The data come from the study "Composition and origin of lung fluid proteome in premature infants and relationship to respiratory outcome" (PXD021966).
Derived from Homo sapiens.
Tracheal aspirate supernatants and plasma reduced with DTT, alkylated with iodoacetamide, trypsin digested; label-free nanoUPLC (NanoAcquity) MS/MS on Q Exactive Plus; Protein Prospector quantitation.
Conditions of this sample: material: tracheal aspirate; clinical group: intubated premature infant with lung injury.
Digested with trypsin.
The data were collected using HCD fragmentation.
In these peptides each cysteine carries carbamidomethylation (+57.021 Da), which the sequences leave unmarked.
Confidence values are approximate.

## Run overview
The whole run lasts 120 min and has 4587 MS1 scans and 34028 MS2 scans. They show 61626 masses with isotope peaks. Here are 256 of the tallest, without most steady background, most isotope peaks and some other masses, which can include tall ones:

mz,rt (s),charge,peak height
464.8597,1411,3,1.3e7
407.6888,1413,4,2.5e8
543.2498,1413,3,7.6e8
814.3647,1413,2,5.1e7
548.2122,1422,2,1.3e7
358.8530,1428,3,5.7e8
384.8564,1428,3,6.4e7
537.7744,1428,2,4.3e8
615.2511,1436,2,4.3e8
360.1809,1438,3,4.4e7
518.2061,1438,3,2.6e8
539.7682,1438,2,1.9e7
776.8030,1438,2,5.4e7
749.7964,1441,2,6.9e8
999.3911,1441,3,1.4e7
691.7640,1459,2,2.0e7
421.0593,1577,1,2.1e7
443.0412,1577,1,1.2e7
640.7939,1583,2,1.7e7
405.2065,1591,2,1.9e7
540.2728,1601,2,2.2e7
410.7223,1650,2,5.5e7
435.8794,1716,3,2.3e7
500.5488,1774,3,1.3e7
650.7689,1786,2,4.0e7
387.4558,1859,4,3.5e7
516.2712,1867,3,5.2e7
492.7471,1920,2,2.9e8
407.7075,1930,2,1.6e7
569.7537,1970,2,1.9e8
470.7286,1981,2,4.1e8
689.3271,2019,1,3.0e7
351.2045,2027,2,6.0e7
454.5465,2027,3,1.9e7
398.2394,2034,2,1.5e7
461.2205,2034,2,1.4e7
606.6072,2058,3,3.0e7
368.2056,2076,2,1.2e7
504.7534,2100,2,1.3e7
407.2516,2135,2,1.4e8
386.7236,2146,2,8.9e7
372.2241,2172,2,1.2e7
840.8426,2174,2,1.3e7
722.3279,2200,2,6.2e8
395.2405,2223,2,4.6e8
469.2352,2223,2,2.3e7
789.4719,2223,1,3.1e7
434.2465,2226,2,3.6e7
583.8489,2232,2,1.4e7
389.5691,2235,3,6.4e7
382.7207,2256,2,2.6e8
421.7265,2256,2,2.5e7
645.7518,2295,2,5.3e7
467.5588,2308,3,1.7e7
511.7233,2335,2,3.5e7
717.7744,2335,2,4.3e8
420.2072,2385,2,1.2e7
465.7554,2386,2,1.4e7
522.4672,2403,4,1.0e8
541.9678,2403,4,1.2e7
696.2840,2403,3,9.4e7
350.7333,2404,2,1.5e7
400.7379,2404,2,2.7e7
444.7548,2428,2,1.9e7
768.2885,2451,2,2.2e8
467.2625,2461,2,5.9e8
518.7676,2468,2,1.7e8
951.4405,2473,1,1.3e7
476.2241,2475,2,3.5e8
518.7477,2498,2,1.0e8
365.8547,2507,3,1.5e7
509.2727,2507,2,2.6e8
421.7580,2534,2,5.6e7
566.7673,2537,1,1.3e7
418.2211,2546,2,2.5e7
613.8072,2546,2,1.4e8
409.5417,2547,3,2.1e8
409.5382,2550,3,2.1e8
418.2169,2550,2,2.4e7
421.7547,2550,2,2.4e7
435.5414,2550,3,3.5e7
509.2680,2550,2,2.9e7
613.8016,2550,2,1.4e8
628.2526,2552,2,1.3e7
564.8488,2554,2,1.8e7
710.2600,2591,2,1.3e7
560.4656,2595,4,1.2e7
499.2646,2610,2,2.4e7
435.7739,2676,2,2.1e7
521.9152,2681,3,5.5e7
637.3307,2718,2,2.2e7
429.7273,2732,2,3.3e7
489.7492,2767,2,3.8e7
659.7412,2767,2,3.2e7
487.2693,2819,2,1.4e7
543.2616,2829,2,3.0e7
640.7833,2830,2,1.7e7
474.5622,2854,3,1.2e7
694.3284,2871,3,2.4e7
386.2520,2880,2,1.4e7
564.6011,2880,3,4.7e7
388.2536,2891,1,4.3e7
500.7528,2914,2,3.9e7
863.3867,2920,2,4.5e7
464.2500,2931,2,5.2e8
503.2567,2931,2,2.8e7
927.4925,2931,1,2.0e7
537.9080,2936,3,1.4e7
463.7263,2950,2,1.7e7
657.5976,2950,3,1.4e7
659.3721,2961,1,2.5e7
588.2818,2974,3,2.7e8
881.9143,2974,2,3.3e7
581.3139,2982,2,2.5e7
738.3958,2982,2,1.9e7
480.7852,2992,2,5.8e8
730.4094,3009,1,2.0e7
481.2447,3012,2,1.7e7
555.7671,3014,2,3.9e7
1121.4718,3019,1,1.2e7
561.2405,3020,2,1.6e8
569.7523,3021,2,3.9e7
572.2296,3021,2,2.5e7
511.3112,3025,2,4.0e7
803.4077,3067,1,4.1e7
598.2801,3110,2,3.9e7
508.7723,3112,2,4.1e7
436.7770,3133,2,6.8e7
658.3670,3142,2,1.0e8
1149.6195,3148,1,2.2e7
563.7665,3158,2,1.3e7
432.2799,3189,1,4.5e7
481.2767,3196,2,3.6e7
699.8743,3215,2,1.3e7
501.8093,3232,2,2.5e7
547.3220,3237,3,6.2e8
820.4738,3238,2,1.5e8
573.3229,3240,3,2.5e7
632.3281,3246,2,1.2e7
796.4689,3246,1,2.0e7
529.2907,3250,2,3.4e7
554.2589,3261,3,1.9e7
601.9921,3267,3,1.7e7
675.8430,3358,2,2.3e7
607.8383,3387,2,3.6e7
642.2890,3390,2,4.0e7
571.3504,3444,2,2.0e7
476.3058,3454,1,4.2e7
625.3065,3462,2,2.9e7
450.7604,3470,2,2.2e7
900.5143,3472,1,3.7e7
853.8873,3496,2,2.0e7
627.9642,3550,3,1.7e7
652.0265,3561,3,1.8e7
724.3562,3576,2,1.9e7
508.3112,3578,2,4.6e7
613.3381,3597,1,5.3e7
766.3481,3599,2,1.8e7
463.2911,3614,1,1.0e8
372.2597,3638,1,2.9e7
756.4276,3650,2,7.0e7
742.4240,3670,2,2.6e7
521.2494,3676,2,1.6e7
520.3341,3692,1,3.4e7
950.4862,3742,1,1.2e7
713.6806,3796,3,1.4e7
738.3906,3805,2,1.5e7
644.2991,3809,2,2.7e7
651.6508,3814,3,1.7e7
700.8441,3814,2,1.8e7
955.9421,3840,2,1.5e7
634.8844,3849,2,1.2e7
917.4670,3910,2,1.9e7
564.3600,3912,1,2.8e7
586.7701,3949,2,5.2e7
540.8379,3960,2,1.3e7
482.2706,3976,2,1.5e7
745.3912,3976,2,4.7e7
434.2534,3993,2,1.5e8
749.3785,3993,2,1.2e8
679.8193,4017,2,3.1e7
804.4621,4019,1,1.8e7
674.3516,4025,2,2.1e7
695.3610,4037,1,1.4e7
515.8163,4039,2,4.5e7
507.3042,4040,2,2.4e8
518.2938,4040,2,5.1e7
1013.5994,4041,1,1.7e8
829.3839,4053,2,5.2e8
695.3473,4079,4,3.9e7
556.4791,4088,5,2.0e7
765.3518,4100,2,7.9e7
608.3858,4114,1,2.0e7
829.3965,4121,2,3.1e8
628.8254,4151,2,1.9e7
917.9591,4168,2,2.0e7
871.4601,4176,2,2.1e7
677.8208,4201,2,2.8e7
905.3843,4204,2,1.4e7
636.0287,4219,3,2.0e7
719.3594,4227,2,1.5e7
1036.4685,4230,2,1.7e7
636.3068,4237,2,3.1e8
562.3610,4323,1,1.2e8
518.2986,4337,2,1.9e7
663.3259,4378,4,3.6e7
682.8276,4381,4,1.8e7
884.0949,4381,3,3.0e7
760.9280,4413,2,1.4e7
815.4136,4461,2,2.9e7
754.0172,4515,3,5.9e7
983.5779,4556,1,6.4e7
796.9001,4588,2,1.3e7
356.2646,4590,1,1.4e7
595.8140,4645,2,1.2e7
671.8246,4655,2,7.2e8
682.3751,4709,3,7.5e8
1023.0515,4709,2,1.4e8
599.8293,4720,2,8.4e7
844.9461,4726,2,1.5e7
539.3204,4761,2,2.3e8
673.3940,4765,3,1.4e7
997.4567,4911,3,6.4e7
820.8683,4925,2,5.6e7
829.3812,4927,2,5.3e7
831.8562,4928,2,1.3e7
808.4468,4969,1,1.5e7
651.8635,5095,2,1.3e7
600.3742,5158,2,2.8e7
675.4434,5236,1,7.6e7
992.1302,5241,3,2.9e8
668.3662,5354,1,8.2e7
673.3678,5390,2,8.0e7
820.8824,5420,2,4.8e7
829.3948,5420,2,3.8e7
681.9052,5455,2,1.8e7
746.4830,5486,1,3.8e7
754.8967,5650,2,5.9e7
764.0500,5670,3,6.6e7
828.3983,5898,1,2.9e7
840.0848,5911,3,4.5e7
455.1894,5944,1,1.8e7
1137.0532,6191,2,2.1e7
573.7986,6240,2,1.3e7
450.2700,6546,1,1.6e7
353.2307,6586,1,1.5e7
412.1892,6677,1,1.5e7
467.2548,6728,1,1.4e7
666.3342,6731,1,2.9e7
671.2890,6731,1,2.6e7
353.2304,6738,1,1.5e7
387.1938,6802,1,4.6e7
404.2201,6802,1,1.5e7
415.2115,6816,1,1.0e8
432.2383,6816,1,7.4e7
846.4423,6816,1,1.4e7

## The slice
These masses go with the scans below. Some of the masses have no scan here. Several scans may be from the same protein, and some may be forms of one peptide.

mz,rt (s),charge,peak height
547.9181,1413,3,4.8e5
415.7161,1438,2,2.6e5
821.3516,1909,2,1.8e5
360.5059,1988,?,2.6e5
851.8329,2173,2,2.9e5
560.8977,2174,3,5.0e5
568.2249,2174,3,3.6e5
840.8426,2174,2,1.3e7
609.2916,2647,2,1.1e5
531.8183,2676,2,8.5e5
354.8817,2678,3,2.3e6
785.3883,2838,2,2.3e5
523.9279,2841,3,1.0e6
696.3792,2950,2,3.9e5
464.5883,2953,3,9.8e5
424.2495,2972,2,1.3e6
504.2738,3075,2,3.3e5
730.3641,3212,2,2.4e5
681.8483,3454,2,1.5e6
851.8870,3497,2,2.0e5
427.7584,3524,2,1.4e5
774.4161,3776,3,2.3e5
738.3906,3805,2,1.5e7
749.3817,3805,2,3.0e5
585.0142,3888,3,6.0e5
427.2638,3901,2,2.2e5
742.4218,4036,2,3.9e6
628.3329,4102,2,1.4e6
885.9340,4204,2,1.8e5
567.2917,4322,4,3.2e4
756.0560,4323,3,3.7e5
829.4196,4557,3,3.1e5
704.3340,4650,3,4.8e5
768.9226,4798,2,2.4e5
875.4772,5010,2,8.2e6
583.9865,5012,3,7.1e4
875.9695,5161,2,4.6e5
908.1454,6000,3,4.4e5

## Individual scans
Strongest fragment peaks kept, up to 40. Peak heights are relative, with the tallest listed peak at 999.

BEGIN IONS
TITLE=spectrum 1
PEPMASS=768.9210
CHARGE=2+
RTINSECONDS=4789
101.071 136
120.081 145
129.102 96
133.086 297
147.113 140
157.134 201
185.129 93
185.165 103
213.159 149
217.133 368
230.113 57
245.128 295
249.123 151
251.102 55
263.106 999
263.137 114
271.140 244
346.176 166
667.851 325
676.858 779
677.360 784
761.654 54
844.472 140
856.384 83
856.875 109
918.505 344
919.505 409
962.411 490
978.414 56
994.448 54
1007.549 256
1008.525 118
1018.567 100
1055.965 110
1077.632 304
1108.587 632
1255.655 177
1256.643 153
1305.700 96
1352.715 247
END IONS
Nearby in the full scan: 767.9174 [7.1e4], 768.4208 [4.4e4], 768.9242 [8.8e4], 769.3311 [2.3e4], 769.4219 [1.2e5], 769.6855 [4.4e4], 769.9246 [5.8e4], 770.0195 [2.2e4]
Marked peaks:
101.071	imm Q
120.081	imm F
129.102	y1-H2O
147.113	y1
157.134	a2
185.129	b2
346.176	PFT internal
667.851	y11-H2O++
676.858	y11++
677.360	y11++ 13C
844.472	y7
1007.549	y8
1108.587	y9
1255.655	y10
1352.715	y11
Peptide: AIPFTYEQLDVLK
P(correct): 0.99
Next best: none in contention

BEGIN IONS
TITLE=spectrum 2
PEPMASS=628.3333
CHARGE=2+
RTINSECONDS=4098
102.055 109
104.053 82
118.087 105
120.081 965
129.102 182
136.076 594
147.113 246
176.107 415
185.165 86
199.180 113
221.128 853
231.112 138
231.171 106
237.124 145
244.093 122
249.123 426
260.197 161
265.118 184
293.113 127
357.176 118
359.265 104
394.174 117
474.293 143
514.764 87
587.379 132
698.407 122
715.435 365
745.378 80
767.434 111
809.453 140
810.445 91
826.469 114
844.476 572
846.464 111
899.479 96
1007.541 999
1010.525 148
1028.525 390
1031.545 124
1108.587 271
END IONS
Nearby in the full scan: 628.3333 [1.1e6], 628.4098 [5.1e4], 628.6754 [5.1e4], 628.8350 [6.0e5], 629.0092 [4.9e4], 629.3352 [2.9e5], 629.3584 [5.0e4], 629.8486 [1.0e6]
Against scan 1, this peptide measures about 281.18 Da lighter. Shared peaks include that scan's y1, y7, y8 and y9.
Marked peaks:
102.055	imm E
120.081	imm F
129.102	y1-H2O
136.076	imm Y
147.113	y1
221.128	a2
231.112	b2-H2O
237.124	TY-CO internal
249.123	b2
260.197	y2
265.118	TY internal
293.113	YE internal
357.176	QLD internal
359.265	y3
394.174	b3-H2O
474.293	y4
587.379	y5
698.407	y6-NH3
715.435	y6
826.469	y7-H2O
844.476	y7
1007.541	y8
1108.587	y9
Peptide: FTYEQLDVLK
P(correct): 0.99
Next best: none in contention

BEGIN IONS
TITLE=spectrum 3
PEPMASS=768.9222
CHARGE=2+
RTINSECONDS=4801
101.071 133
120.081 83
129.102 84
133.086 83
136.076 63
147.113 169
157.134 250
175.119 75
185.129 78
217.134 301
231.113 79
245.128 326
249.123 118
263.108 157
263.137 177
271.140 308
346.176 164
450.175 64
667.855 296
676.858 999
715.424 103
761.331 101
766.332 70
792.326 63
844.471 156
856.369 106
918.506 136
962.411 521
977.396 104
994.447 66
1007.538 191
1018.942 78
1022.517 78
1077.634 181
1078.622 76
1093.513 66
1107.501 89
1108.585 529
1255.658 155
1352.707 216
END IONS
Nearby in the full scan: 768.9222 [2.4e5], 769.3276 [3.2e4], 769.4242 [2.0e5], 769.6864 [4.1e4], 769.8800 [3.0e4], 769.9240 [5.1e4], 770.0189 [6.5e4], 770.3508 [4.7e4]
Same precursor as scan 1 and at about the same time. The peaks in common include that scan's b2, y1, y7, y8, y9, y10, y11 and y11++.
Marked peaks:
101.071	imm Q
120.081	imm F
129.102	y1-H2O
136.076	imm Y
147.113	y1
157.134	a2
185.129	b2
217.134	PF-CO internal
231.113	FT-H2O internal
245.128	PF internal
249.123	FT internal
346.176	PFT internal
667.855	y11-H2O++
676.858	y11++
715.424	y6
844.471	y7
1007.538	y8
1108.585	y9
1255.658	y10
1352.707	y11
Peptide: AIPFTYEQLDVLK
P(correct): 0.99
Next best: none in contention

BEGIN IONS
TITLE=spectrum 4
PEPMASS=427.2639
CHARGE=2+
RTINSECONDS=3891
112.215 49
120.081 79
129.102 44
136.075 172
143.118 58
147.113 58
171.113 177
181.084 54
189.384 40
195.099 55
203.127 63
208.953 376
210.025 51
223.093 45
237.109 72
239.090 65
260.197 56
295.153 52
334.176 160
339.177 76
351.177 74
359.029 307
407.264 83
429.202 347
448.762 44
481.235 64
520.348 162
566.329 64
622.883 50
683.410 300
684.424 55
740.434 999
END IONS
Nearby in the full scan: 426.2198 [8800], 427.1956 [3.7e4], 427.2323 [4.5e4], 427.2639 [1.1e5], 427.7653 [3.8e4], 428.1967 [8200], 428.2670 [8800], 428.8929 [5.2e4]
Marked peaks:
120.081	imm F
129.102	y1-H2O
136.075	imm Y
143.118	a2
147.113	y1
171.113	b2
260.197	y2
334.176	b3
407.264	y3
520.348	y4
683.410	y5
740.434	y6
Peptide: LGYLFLK
P(correct): 0.99
Next best: none in contention

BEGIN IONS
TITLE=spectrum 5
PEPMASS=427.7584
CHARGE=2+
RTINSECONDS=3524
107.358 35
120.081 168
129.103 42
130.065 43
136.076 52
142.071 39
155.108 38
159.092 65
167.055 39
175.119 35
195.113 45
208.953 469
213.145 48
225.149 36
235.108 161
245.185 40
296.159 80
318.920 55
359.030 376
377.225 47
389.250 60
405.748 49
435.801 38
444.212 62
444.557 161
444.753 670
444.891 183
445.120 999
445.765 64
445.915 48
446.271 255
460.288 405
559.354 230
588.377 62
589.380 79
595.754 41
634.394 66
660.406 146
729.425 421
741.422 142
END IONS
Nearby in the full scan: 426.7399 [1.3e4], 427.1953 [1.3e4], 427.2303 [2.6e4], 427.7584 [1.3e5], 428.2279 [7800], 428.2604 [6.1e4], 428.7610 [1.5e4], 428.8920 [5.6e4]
Marked peaks: no ion series assigned
Peptide: unidentified

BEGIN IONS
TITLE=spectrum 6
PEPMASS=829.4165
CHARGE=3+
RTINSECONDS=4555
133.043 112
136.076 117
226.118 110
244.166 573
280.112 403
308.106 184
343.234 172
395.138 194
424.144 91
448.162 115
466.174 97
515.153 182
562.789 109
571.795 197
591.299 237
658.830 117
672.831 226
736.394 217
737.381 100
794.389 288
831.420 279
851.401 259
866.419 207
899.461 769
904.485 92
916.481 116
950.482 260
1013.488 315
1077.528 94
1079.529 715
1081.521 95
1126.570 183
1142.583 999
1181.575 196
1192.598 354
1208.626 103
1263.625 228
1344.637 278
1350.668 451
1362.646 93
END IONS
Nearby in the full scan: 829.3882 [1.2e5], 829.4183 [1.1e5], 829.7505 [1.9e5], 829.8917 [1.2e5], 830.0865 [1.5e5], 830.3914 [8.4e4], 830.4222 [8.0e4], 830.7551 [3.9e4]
Marked peaks:
136.076	imm Y
562.789	b9++
571.795	y10++
591.299	b10++
672.831	b11++
736.394	b6
794.389	y14++
899.461	b7
916.481	y8
1142.583	y10
1181.575	b10
1344.637	b11
1362.646	y12
Peptide: HKLDELYPQGYPESVIQHLGY
P(correct): 0.90
Next best: none in contention

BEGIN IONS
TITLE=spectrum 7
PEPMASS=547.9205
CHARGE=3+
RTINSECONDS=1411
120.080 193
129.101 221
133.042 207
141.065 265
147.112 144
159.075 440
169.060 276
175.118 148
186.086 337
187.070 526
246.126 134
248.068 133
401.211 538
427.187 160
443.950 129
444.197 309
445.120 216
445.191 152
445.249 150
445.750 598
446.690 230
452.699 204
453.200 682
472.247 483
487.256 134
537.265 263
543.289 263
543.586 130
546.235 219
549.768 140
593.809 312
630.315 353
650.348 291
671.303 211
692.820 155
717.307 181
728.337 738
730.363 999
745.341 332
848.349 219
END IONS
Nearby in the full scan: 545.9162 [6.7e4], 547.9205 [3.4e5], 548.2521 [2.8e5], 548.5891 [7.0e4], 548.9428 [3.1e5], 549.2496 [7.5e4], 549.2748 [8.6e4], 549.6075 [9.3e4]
Marked peaks:
159.075	a2
169.060	b2-H2O
175.118	y1
187.070	b2
401.211	y3
472.247	y4
543.289	y5
630.315	y6
671.303	b6
692.820	y12++
728.337	y13++
745.341	y7
Peptide: GEAQREPEDSAAPER
P(correct): 0.99
Next best: none in contention

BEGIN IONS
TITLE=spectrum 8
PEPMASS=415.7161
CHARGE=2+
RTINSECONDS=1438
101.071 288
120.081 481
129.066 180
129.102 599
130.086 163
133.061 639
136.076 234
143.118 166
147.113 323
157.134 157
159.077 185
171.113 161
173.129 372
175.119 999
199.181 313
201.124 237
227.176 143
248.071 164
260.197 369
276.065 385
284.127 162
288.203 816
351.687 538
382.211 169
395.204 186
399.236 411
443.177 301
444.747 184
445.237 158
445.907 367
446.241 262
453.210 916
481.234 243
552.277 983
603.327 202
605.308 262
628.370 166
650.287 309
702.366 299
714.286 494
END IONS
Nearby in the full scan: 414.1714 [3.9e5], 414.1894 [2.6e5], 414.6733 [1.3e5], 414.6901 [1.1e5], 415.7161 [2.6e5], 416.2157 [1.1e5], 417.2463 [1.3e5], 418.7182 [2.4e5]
Marked peaks:
101.071	a2
129.066	b2
129.102	y1-H2O
130.086	y1-NH3
147.113	y1
260.197	y2
351.687	y6++
702.366	y6
Peptide: GAPTEDLK
P(correct): 0.98
Next best: none in contention

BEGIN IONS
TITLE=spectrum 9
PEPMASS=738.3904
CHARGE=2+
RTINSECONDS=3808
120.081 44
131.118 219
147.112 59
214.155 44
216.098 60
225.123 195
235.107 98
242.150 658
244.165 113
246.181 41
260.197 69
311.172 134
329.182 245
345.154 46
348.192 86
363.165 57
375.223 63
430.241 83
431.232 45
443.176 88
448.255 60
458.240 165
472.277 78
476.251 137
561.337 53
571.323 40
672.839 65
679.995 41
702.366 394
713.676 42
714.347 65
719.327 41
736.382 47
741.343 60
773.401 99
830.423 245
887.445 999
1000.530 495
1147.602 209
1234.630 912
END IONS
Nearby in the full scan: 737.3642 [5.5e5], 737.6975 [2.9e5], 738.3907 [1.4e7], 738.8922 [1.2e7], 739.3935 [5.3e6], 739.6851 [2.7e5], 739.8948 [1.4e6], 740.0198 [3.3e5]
Compared with scan 8, the neutral mass is about 645.35 Da heavier. Shared peaks include that scan's y1, y2 and y6.
Marked peaks:
120.081	imm F
147.112	y1
214.155	a2
216.098	QS internal
225.123	b2-NH3
235.107	SF internal
242.150	b2
260.197	y2
311.172	b3-H2O
329.182	b3
345.154	QSF-H2O internal
348.192	SFL internal
363.165	QSF internal
375.223	y3
443.176	PTED internal
448.255	a4
458.240	b4-H2O
476.251	b4
571.323	b5-H2O
672.839	y13-H2O++
702.366	y6
773.401	y7
830.423	y8
887.445	y9
1000.530	y10
1147.602	y11
1234.630	y12
Peptide: IQSFLGGAPTEDLK
P(correct): 0.99
Next best: none in contention

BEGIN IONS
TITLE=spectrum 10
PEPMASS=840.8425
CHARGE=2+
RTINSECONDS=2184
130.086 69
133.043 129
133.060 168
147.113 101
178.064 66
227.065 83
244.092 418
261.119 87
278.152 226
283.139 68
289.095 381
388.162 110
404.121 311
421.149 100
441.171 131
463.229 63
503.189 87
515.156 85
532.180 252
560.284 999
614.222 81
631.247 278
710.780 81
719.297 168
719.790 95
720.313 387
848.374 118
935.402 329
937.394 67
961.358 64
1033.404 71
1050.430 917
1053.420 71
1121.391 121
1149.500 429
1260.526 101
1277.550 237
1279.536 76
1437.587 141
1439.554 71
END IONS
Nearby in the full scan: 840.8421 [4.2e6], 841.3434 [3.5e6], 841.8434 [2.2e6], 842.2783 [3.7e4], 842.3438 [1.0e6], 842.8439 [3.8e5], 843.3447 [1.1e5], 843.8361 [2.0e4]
Marked peaks:
130.086	y1-NH3
133.043	imm C(cam)
147.113	y1
227.065	b2-NH3
244.092	b2
278.152	y2
283.139	PGQ internal
289.095	QC internal
388.162	CQV internal
404.121	b3
463.229	y4
503.189	CQVD internal
515.156	b4-NH3
532.180	b4
560.284	y5
614.222	b5-NH3
631.247	b5
710.780	y12-NH3++
719.297	y12++
720.313	y6
848.374	y7
935.402	y8
961.358	b8
1033.404	y9-NH3
1050.430	y9
1121.391	b9
1149.500	y10
1260.526	y11-NH3
1277.550	y11
1437.587	y12
Peptide: DQCQVDSQCPGQMK
P(correct): 0.99
Next best: none in contention

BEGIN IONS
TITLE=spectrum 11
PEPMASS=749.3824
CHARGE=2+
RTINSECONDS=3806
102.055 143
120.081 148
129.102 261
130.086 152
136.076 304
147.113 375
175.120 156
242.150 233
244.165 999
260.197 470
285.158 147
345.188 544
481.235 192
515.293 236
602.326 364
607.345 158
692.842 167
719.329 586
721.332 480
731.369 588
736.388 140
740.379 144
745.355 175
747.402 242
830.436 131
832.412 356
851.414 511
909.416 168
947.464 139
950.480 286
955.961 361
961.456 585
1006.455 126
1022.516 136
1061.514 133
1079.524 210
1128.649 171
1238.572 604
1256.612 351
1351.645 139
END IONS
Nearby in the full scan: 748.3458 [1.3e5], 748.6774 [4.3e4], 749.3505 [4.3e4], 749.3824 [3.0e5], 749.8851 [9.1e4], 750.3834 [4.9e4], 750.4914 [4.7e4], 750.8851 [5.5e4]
Marked peaks:
120.081	imm F
129.102	y1-H2O
130.086	y1-NH3
147.113	y1
242.150	b2
260.197	y2
692.842	y13++
740.379	parent-H2O++
909.416	y9
1022.516	y10
1238.572	b12
1256.612	y12
1351.645	b13
Peptide: IQSFLGGAPTEDLK + a sodium ion in place of a proton (+21.982 Da) (site open)
P(correct): 0.40
Next best: something unlisted [0.60]

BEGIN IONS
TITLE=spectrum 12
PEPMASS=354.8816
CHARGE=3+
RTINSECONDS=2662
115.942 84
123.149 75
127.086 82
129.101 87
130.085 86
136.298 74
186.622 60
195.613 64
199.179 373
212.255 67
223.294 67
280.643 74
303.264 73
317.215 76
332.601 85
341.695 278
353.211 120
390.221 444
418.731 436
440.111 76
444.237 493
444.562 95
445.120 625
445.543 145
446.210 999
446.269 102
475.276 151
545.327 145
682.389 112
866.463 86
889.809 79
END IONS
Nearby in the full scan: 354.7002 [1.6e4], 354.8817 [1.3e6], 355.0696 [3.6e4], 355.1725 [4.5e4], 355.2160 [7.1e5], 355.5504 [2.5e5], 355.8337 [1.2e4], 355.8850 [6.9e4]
Marked peaks:
129.101	y1-H2O
130.085	y1-NH3
199.179	a2
317.215	y3
341.695	y6++
390.221	y7++
418.731	y8++
475.276	y9++
545.327	y5
682.389	y6
Peptide: LLGPHVEGLK
P(correct): 0.99
Next best: none in contention

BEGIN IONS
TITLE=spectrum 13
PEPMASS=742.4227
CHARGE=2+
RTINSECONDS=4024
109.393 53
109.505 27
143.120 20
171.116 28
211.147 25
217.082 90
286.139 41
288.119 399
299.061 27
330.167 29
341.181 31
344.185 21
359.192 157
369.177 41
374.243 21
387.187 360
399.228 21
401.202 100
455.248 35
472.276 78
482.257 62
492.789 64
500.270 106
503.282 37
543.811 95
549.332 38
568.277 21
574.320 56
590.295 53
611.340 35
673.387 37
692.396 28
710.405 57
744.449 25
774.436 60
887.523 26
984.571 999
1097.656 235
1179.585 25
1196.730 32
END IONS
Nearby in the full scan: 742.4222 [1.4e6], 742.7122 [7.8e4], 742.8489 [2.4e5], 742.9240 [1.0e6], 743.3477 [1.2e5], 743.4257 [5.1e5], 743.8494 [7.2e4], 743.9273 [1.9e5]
Marked peaks:
217.082	b2
286.139	DAV internal
288.119	b3
359.192	a4
369.177	b4-H2O
374.243	y3
387.187	b4
401.202	TVAE internal
472.276	a5
482.257	b5-H2O
492.789	y9++
500.270	b5
503.282	y4
549.332	y10++
574.320	y5
611.340	PLTVAE internal
673.387	y6
692.396	b7-H2O
710.405	b7
774.436	y7
887.523	y8
984.571	y9
1097.656	y10
1196.730	y11
Peptide: TDAVLPLTVAEVQK
P(correct): 0.99
Next best: none in contention

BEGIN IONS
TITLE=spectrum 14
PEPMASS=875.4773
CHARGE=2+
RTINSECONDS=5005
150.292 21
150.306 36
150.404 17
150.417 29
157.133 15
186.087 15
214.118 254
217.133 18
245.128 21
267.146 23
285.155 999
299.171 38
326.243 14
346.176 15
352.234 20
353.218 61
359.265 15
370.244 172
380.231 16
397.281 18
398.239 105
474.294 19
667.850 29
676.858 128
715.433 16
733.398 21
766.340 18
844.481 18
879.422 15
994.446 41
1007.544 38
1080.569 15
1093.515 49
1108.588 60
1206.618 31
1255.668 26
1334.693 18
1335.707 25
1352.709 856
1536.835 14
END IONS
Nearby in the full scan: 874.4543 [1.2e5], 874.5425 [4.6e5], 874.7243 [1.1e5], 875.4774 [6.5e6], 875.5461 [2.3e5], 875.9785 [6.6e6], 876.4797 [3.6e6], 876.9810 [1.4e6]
Relative to scan 3, this peptide measures about 213.11 Da heavier. Shared peaks include scan 3's y6, y7, y8, y9, y10, y11 and y11++. Shifted by that mass: that scan's b2 to 398.239 (b4 here).
Marked peaks:
186.087	NA internal
214.118	b2
217.133	PF-CO internal
245.128	PF internal
267.146	b3-H2O
285.155	b3
299.171	NAI internal
346.176	PFT internal
359.265	y3
370.244	a4
380.231	b4-H2O
398.239	b4
474.294	y4
667.850	y11-H2O++
676.858	y11++
715.433	y6
733.398	y12++
766.340	PFTYEQ internal
844.481	y7
1007.544	y8
1108.588	y9
1255.668	y10
1334.693	y11-H2O
1335.707	y11-H2O 13C
1352.709	y11
1536.835	y13
Peptide: VNAIPFTYEQLDVLK
P(correct): 0.99
Next best: none in contention

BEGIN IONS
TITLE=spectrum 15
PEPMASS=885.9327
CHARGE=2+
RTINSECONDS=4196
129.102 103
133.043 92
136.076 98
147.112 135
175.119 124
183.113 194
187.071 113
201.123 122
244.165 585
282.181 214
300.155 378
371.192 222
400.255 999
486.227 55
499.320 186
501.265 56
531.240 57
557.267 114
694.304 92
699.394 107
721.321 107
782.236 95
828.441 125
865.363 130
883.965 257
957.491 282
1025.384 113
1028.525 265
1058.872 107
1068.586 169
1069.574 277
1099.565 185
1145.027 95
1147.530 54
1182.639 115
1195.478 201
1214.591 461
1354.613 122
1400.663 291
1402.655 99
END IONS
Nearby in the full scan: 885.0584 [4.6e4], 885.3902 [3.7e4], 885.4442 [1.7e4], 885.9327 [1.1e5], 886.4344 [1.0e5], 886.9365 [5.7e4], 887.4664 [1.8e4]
Marked peaks:
129.102	y1-H2O
147.112	y1
187.071	b2
300.155	b3
371.192	b4
400.255	y4
499.320	y5
557.267	b5
699.394	y7
828.441	y8
957.491	y9
1028.525	y10
1099.565	y11
1214.591	y12
1400.663	y13
Peptide: GELAWDAAEEAEVPGVK
P(correct): 0.99
Next best: none in contention

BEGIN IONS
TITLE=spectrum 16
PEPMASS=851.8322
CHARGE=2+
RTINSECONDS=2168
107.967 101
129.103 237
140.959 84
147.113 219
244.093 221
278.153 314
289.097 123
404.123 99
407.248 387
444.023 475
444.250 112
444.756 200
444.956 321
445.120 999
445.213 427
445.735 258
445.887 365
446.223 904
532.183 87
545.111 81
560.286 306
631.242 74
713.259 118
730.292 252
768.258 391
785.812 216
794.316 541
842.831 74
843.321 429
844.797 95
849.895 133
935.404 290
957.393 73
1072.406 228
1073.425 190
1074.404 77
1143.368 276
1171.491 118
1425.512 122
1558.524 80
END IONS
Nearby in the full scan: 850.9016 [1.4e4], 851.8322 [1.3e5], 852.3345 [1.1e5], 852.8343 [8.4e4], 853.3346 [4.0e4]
Compared with scan 10, this peptide measures about 21.98 Da heavier. Recurring here: scan 10's b2, b3, b4, b5, y1, y2, y5 and y8. Shifted by that mass, divided by the ion's charge: that scan's b9 to 1143.368, y9 to 1072.406, y10 to 1171.491, y12++ to 730.292.
Marked peaks:
129.103	y1-H2O
147.113	y1
244.093	b2
278.153	y2
289.097	QC internal
404.123	b3
532.183	b4
560.286	y5
631.242	b5
730.292	y12++
768.258	b6
785.812	y13-NH3++
794.316	y13++
842.831	parent-H2O++
843.321	parent-NH3++
935.404	y8
1072.406	y9
1143.368	b9
1171.491	y10
1425.512	b12
Peptide: DQCQVDSQCPGQMK with a sodium ion in place of a proton (+21.982 Da); the site is not settled
P(correct): 0.90
Next best: none in contention

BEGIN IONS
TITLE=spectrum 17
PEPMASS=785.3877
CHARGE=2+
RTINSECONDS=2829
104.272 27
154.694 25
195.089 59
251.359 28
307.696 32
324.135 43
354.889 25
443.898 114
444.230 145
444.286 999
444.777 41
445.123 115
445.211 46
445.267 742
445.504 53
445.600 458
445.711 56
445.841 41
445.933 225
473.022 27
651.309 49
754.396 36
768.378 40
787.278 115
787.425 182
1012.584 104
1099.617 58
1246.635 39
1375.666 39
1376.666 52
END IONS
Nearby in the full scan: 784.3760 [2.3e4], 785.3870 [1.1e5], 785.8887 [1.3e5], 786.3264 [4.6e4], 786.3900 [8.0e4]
Marked peaks:
195.089	b2
324.135	b3
1012.584	y9
1099.617	y10
1246.635	y11
1375.666	y12
1376.666	y12 13C
Peptide: GHEM(ox)SPQVATLIDR
P(correct): 0.90
Next best: none in contention

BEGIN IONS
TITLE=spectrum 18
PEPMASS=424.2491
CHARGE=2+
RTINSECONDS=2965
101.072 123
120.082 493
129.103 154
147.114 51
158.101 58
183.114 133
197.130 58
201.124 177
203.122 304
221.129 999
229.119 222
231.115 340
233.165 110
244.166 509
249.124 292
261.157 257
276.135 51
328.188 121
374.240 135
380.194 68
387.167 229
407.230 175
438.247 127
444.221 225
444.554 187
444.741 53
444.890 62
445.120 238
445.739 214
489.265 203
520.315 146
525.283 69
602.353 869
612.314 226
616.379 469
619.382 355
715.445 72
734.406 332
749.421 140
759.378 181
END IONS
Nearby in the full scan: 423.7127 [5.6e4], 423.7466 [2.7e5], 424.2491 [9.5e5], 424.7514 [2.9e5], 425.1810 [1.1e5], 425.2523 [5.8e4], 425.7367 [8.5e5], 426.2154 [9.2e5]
Marked peaks:
129.103	y1-H2O
147.114	y1
201.124	a2
229.119	b2
244.166	y2
328.188	b3
407.230	y3
520.315	y4
602.353	y5-NH3
619.382	y5
734.406	y6
Peptide: LDVLYPK
P(correct): 0.99
Next best: none in contention

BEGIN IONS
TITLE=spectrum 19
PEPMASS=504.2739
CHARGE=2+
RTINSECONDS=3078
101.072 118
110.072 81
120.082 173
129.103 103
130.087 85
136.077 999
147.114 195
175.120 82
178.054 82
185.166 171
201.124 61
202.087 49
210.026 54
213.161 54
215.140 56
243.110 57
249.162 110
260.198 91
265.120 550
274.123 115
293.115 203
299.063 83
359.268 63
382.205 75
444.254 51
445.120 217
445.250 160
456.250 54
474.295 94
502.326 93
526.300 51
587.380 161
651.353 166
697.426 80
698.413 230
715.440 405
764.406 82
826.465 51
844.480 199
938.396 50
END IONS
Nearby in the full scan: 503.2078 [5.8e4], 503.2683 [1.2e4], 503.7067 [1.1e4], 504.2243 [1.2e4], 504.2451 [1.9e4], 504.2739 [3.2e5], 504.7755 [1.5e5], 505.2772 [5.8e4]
Against scan 2, this peptide measures about 248.12 Da lighter. Recurring here: scan 2's y1, y2, y3, y4, y5, y6 and y7.
Marked peaks:
101.072	imm Q
129.103	y1-H2O
130.087	y1-NH3
136.077	imm Y
147.114	y1
185.166	VL-CO internal
213.161	VL internal
260.198	y2
265.120	a2
293.115	b2
359.268	y3
456.250	QLDV internal
474.295	y4
587.380	y5
697.426	y6-H2O
698.413	y6-NH3
715.440	y6
826.465	y7-H2O
844.480	y7
Peptide: YEQLDVLK
P(correct): 0.99
Next best: none in contention

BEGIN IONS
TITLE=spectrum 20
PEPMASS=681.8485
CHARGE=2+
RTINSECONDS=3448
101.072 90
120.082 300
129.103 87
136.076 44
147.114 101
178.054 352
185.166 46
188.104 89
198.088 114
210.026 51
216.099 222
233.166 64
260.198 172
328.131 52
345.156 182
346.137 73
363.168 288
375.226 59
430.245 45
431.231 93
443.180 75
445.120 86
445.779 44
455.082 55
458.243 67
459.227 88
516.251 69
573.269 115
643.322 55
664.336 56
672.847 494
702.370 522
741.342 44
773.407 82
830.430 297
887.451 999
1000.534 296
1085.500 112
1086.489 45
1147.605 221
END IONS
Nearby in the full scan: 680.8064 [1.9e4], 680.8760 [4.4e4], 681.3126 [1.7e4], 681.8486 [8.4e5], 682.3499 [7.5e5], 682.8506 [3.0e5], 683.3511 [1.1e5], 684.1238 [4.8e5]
Relative to scan 9, the neutral mass is about 113.08 Da lighter. Recurring here: that scan's y2, y3, y6, y7, y8, y9, y10 and y11. Moved by the same mass: scan 9's b3 to 216.099 (b2 here), b4 to 363.168 (b3 here).
Marked peaks:
101.072	a1
120.082	imm F
129.103	y1-H2O
147.114	y1
188.104	a2
198.088	b2-H2O
216.099	b2
260.198	y2
345.156	b3-H2O
363.168	b3
375.226	y3
443.180	PTED internal
458.243	b4-H2O
459.227	b4-NH3
516.251	b5-NH3
573.269	b6-NH3
643.322	b7-H2O
672.847	parent-H2O++
702.370	y6
773.407	y7
830.430	y8
887.451	y9
1000.534	y10
1085.500	b11-H2O
1147.605	y11
Peptide: QSFLGGAPTEDLK
P(correct): 0.99
Next best: none in contention

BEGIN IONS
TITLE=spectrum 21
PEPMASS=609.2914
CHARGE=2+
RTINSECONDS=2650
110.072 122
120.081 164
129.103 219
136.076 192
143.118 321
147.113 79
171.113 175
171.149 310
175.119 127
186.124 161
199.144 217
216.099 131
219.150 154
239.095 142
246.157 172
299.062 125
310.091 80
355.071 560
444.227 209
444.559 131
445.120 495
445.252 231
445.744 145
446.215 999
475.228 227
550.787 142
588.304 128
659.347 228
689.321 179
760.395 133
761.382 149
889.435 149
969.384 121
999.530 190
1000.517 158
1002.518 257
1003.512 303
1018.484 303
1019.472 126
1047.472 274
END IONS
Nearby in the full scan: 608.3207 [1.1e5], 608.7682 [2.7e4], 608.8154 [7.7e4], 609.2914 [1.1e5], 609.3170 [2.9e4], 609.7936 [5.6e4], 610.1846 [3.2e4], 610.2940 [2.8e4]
Marked peaks:
143.118	a2
171.113	b2
175.119	y1
246.157	y2
475.228	y4
659.347	y6
760.395	y7
1047.472	y10
Peptide: GLGDDTALNDAR
P(correct): 0.99
Next best: none in contention

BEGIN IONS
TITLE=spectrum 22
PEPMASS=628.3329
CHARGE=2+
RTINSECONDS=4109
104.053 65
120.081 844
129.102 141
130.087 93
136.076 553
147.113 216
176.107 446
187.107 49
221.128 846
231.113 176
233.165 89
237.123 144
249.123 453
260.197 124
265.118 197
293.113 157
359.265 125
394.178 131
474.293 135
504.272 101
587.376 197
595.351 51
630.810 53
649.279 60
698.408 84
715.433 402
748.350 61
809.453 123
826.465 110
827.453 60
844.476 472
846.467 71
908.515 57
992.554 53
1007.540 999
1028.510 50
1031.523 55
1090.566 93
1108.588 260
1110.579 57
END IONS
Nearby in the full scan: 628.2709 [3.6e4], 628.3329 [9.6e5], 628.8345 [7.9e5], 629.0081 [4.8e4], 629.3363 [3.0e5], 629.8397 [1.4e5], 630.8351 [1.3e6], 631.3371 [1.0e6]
Same precursor as scan 2 and at about the same time. Recurring here: scan 2's y2, y3, y4, y5, y6, y7, y8 and y9.
Marked peaks:
120.081	imm F
129.102	y1-H2O
130.087	y1-NH3
136.076	imm Y
147.113	y1
221.128	a2
231.113	b2-H2O
237.123	TY-CO internal
249.123	b2
260.197	y2
265.118	TY internal
293.113	YE internal
359.265	y3
394.178	b3-H2O
474.293	y4
504.272	y8++
587.376	y5
698.408	y6-NH3
715.433	y6
826.465	y7-H2O
827.453	y7-NH3
844.476	y7
1007.540	y8
1108.588	y9
Peptide: FTYEQLDVLK
P(correct): 0.99
Next best: none in contention

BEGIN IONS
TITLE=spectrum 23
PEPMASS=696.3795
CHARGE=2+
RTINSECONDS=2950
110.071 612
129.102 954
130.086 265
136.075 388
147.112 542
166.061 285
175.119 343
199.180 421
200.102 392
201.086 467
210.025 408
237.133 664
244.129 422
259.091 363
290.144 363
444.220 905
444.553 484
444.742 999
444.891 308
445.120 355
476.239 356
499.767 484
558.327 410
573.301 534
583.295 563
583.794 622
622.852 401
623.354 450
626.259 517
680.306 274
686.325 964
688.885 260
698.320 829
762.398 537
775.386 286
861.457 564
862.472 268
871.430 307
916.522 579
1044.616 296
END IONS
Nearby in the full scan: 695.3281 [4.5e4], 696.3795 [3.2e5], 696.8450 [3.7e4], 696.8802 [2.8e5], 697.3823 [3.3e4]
Marked peaks:
110.071	imm H
199.180	a2
259.091	y2-H2O
476.239	y4
558.327	b11++
583.295	y11++
583.794	y11++ 13C
622.852	b12++
623.354	b12++ 13C
775.386	y7
916.522	b9
1044.616	b10
Peptide: LLGPHVEGLKAEE
P(correct): 0.99
Next best: none in contention

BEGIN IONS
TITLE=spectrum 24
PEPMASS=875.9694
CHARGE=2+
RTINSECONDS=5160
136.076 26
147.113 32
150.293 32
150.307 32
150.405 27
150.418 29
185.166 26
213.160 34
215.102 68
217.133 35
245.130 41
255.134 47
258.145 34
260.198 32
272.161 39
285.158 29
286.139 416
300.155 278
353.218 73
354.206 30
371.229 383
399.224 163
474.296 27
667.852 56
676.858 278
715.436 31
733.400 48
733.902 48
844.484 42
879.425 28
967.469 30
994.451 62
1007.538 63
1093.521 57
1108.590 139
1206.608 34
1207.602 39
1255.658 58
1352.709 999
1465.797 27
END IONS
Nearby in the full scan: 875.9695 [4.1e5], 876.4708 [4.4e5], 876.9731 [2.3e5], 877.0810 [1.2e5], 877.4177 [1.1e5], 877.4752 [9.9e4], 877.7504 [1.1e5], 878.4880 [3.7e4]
Compared with scan 14, this peptide measures about 0.98 Da heavier. Recurring here: that scan's y6, y7, y8, y9, y10, y11, y11++ and y12++. Shifted by that mass: that scan's b2 to 215.102, b3 to 286.139, b4 to 399.224.
Marked peaks:
136.076	imm Y
147.113	y1
185.166	VL-CO internal
213.160	VL internal
215.102	b2
217.133	PF-CO internal
245.130	PF internal
258.145	a3
260.198	y2
286.139	b3
300.155	N(deam)AI internal
371.229	a4
399.224	b4
474.296	y4
667.852	y11-H2O++
676.858	y11++
715.436	y6
733.400	y12++
733.902	y12++ 13C
844.484	y7
1007.538	y8
1108.590	y9
1255.658	y10
1352.709	y11
1465.797	y12
Peptide: VN(deam)AIPFTYEQLDVLK
P(correct): 0.98
Next best: none in contention

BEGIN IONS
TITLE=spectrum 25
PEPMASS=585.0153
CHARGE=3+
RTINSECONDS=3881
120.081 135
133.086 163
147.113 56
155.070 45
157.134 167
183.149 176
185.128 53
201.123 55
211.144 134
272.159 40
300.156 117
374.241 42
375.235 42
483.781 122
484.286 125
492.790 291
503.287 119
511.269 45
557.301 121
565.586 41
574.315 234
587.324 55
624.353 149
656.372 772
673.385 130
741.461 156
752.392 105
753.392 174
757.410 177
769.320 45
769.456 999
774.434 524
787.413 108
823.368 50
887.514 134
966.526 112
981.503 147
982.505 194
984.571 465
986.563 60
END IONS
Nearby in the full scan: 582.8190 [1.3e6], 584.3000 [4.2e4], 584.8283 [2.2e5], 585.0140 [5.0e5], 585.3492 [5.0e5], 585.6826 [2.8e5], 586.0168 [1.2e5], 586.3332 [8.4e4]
Relative to scan 13, this peptide measures about 269.19 Da heavier. The peaks in common include scan 13's y3, y4, y5, y6, y7, y8, y9 and y9++. Moved by the same mass: scan 13's b3 to 557.301 (b5 here), b4 to 656.372 (b6 here), b5 to 769.456 (b7 here).
Marked peaks:
147.113	y1
183.149	LP-CO internal
201.123	TV internal
211.144	LP internal
272.159	TVA internal
300.156	VAE internal
374.241	y3
483.781	y9-H2O++
484.286	y9-H2O++ 13C
492.790	y9++
503.287	y4
557.301	b5
574.315	y5
656.372	b6
673.385	y6
741.461	a7
757.410	y7-NH3
769.456	b7
774.434	y7
887.514	y8
984.571	y9
Peptide: LRTDAVLPLTVAEVQK
P(correct): 0.99
Next best: none in contention

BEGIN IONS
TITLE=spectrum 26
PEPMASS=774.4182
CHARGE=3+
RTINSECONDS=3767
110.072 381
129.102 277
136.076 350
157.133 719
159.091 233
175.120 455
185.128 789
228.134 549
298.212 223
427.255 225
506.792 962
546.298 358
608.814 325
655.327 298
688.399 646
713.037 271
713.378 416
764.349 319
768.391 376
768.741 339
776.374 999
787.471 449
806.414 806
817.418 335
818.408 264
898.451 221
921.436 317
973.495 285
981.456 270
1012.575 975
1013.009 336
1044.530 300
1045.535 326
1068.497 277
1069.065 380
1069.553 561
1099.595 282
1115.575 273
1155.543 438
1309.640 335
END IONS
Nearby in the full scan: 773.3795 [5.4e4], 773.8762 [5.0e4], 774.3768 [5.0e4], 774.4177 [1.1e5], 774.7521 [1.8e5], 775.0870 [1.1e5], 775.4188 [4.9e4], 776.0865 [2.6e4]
Marked peaks:
110.072	imm H
157.133	a2
175.120	y1
185.128	b2
228.134	QV internal
298.212	b3
427.255	b4
506.792	y9++
546.298	b10++
655.327	b12++
688.399	y6
713.037	y19+++
713.378	y19+++ 13C
768.391	y14-H2O++
768.741	parent-NH3+++
787.471	y7
817.418	b15++
898.451	y16++
1012.575	y9
1069.065	y19++
1099.595	y10
1309.640	b12
Peptide: ALLEVNKGHEMSPQVATLIDR
P(correct): 0.99
Next best: none in contention

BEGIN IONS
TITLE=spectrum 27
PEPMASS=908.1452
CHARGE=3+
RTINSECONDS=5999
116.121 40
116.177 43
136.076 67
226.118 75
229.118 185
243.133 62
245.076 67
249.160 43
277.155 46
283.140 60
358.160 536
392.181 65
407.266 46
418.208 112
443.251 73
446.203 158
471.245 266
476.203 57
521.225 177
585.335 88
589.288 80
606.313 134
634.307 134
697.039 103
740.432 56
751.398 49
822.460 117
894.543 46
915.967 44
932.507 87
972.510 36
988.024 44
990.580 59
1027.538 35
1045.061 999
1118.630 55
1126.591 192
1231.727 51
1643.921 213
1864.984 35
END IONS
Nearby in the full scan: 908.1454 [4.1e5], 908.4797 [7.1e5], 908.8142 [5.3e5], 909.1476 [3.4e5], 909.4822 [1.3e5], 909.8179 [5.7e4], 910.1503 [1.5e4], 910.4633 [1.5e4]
Marked peaks:
136.076	imm Y
226.118	PQ internal
229.118	b2
243.133	EL internal
245.076	DE internal
249.160	LY-CO internal
277.155	LY internal
283.140	PQG internal
358.160	b3
407.266	y3
443.251	a4
446.203	YPQG internal
471.245	b4
521.225	DELY internal
606.313	a5
634.307	b5
740.432	y6
822.460	y14++
932.507	y16++
988.024	y17-NH3++
990.580	y8
1045.061	y18++
1118.630	y9
1126.591	y19++
1231.727	y10
1643.921	y14
Peptide: LDELYPQGYPESVIQHLGYLFLK
P(correct): 0.99
Next best: none in contention

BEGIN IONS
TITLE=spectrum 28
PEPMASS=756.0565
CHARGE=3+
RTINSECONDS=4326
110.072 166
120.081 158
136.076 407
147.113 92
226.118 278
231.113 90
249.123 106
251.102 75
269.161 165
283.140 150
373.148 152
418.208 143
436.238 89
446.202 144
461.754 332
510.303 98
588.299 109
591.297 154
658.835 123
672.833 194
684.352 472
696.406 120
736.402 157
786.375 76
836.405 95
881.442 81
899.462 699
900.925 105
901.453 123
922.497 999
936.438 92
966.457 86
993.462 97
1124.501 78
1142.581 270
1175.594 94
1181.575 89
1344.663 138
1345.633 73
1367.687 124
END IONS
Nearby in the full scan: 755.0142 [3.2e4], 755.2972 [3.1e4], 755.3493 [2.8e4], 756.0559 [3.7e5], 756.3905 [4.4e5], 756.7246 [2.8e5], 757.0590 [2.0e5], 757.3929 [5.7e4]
Relative to scan 6, this peptide measures about 220.08 Da lighter. Shared peaks include that scan's b6, b7, b10++, b11 and b11++. Moved by the same mass, divided by the ion's charge: scan 6's y8 to 696.406 (y6 here), y10 to 922.497 (y8 here), y10++ to 461.754 (y8++ here), y12 to 1142.581 (y10 here), y14++ to 684.352 (y12++ here).
Marked peaks:
110.072	imm H
136.076	imm Y
226.118	PQ internal
269.161	y2
283.140	PQG internal
446.202	YPQG internal
461.754	y8++
510.303	y4
591.297	b10++
672.833	b11++
684.352	y12++
696.406	y6
736.402	b6
881.442	b7-H2O
899.462	b7
922.497	y8
1142.581	y10
1344.663	b11
1367.687	y12
Peptide: HKLDELYPQGYPESVIQHL
P(correct): 0.90
Next best: none in contention

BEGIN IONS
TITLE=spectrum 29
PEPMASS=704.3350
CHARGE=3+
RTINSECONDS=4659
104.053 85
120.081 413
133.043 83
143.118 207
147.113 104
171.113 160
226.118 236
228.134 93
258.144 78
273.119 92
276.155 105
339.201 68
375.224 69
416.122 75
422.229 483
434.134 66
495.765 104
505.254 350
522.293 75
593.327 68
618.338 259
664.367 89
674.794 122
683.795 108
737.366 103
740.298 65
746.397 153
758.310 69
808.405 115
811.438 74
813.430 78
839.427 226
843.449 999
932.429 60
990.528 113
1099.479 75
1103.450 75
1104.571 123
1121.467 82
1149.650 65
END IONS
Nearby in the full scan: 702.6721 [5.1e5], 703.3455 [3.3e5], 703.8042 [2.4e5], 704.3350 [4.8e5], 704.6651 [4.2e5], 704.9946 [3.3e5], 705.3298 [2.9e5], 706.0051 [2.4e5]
Marked peaks: no ion series assigned
Peptide: unknown

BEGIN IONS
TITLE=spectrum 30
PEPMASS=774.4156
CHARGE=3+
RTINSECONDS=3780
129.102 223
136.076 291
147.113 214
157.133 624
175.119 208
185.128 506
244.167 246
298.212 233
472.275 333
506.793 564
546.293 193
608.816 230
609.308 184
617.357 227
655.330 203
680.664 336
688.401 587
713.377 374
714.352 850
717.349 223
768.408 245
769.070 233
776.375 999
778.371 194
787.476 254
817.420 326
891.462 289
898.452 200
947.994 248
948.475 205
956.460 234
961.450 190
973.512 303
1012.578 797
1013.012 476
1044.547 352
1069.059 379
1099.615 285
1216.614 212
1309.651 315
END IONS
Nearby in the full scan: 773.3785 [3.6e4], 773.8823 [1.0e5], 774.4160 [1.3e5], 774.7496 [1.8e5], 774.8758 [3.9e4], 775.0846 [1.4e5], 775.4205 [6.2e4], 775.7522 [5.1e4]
The same precursor as scan 26 and at about the same time. Shared peaks include scan 26's y1, y6, y7, y9, y9++, y10, y16++ and y19++.
Marked peaks:
157.133	a2
175.119	y1
185.128	b2
298.212	b3
506.793	y9++
546.293	b10++
617.357	y5
655.330	b12++
688.401	y6
768.408	parent-H2O+++
787.476	y7
817.420	b15++
898.452	y16++
947.994	y17++
1012.578	y9
1069.059	y19++
1099.615	y10
1309.651	b12
Peptide: ALLEVNKGHEMSPQVATLIDR
P(correct): 0.99
Next best: none in contention

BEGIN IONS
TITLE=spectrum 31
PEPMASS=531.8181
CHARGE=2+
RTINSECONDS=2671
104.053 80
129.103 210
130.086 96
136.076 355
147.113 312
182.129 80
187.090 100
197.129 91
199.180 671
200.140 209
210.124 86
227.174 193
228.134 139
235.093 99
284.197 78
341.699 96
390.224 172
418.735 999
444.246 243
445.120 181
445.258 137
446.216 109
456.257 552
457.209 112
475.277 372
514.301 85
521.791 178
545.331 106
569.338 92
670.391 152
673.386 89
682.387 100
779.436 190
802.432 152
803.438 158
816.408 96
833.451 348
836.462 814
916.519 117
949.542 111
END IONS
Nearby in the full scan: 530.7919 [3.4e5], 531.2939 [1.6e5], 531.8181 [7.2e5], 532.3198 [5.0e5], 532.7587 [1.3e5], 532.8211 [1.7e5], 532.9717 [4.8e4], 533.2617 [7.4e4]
The same neutral mass as scan 12, in a different charge state and at about the same time. Shared peaks include scan 12's y5, y6, y6++, y7++, y8++ and y9++.
Marked peaks:
129.103	y1-H2O
130.086	y1-NH3
147.113	y1
199.180	a2
227.174	b2
284.197	b3
341.699	y6++
390.224	y7++
418.735	y8++
475.277	y9++
545.331	y5
682.387	y6
779.436	y7
803.438	b8
836.462	y8
916.519	b9
949.542	y9
Peptide: LLGPHVEGLK
P(correct): 0.99
Next best: none in contention

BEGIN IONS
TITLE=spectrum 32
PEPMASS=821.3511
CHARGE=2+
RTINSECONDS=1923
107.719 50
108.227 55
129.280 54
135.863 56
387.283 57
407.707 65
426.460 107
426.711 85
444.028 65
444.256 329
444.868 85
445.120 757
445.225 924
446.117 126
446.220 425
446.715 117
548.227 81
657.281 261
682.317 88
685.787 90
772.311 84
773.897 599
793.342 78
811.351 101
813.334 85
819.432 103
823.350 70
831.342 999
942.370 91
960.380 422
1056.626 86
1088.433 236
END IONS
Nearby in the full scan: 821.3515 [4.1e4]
Marked peaks:
548.227	y4
657.281	y11++
682.317	b7
685.787	y12++
793.342	b8-H2O
811.351	b8
813.334	y7-H2O
831.342	y7
942.370	y8-H2O
960.380	y8
1088.433	y9
Peptide: VGDGPQQEPGEDEER
P(correct): 0.90
Next best: none in contention

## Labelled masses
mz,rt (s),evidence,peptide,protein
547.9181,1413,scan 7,GEAQREPEDSAAPER,CLIC6
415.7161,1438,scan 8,GAPTEDLK,MSLN
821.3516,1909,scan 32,VGDGPQQEPGEDEER,CLIC6
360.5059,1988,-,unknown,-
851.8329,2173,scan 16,"DQCQVDSQCPGQMK and a sodium ion in place of a proton (+21.982 Da), position not fixed by the fragments",WFDC2
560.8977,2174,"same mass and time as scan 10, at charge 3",DQCQVDSQCPGQMK,WFDC2
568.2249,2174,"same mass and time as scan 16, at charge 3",DQCQVDSQCPGQMK with a sodium ion in place of a proton (+21.982 Da) (unlocalised),WFDC2
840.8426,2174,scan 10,DQCQVDSQCPGQMK,WFDC2
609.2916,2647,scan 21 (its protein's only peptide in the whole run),GLGDDTALNDAR,VMO1 (rests on one peptide)
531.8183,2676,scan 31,LLGPHVEGLK,MSLN
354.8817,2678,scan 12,LLGPHVEGLK,MSLN
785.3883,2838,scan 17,GHEM(ox)SPQVATLIDR,a variant or close relative of MSLN
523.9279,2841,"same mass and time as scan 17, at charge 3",GHEM(ox)SPQVATLIDR,a variant or close relative of MSLN
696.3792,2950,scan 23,LLGPHVEGLKAEE,MSLN
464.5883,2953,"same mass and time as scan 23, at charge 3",LLGPHVEGLKAEE,MSLN
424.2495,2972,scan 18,LDVLYPK,MSLN
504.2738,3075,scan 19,YEQLDVLK,MSLN
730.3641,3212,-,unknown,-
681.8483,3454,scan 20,QSFLGGAPTEDLK,MSLN
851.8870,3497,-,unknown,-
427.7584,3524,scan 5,unknown,-
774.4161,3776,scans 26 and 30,ALLEVNKGHEMSPQVATLIDR,a variant or close relative of MSLN
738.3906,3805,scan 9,IQSFLGGAPTEDLK,MSLN
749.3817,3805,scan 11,"IQSFLGGAPTEDLK plus a sodium ion in place of a proton (+21.982 Da), site not determined (only a guess)","MSLN, if the peptide is right"
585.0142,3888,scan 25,LRTDAVLPLTVAEVQK,MSLN
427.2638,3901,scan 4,LGYLFLK,MSLN
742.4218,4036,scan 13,TDAVLPLTVAEVQK,MSLN
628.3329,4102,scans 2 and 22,FTYEQLDVLK,MSLN
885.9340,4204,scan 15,GELAWDAAEEAEVPGVK,CLIC6
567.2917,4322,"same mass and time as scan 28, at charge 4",HKLDELYPQGYPESVIQHL,MSLN
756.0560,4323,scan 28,HKLDELYPQGYPESVIQHL,MSLN
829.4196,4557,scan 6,HKLDELYPQGYPESVIQHLGY,MSLN
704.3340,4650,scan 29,unknown,-
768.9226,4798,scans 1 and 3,AIPFTYEQLDVLK,MSLN
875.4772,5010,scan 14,VNAIPFTYEQLDVLK,MSLN
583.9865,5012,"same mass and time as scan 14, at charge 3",VNAIPFTYEQLDVLK,MSLN
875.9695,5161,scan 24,VN(deam)AIPFTYEQLDVLK,MSLN
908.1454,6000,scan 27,LDELYPQGYPESVIQHLGYLFLK,MSLN

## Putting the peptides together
- Scans 1, 2, 3, 4, 6, 8, 9, 12, 13, 14, 17, 18, 19, 20, 22, 23, 24, 25, 26, 27, 28, 30 and 31: 18 peptides of Mesothelin (MSLN, Q13421) or of its close relatives. Scan 11 may belong here too.
- Scans 7, 15 and 32: 3 peptides of Chloride intracellular channel protein 6 (CLIC6, Q96NY7). These scans cover residues 123-137, 324-340 and 359-373 of its 704 residues.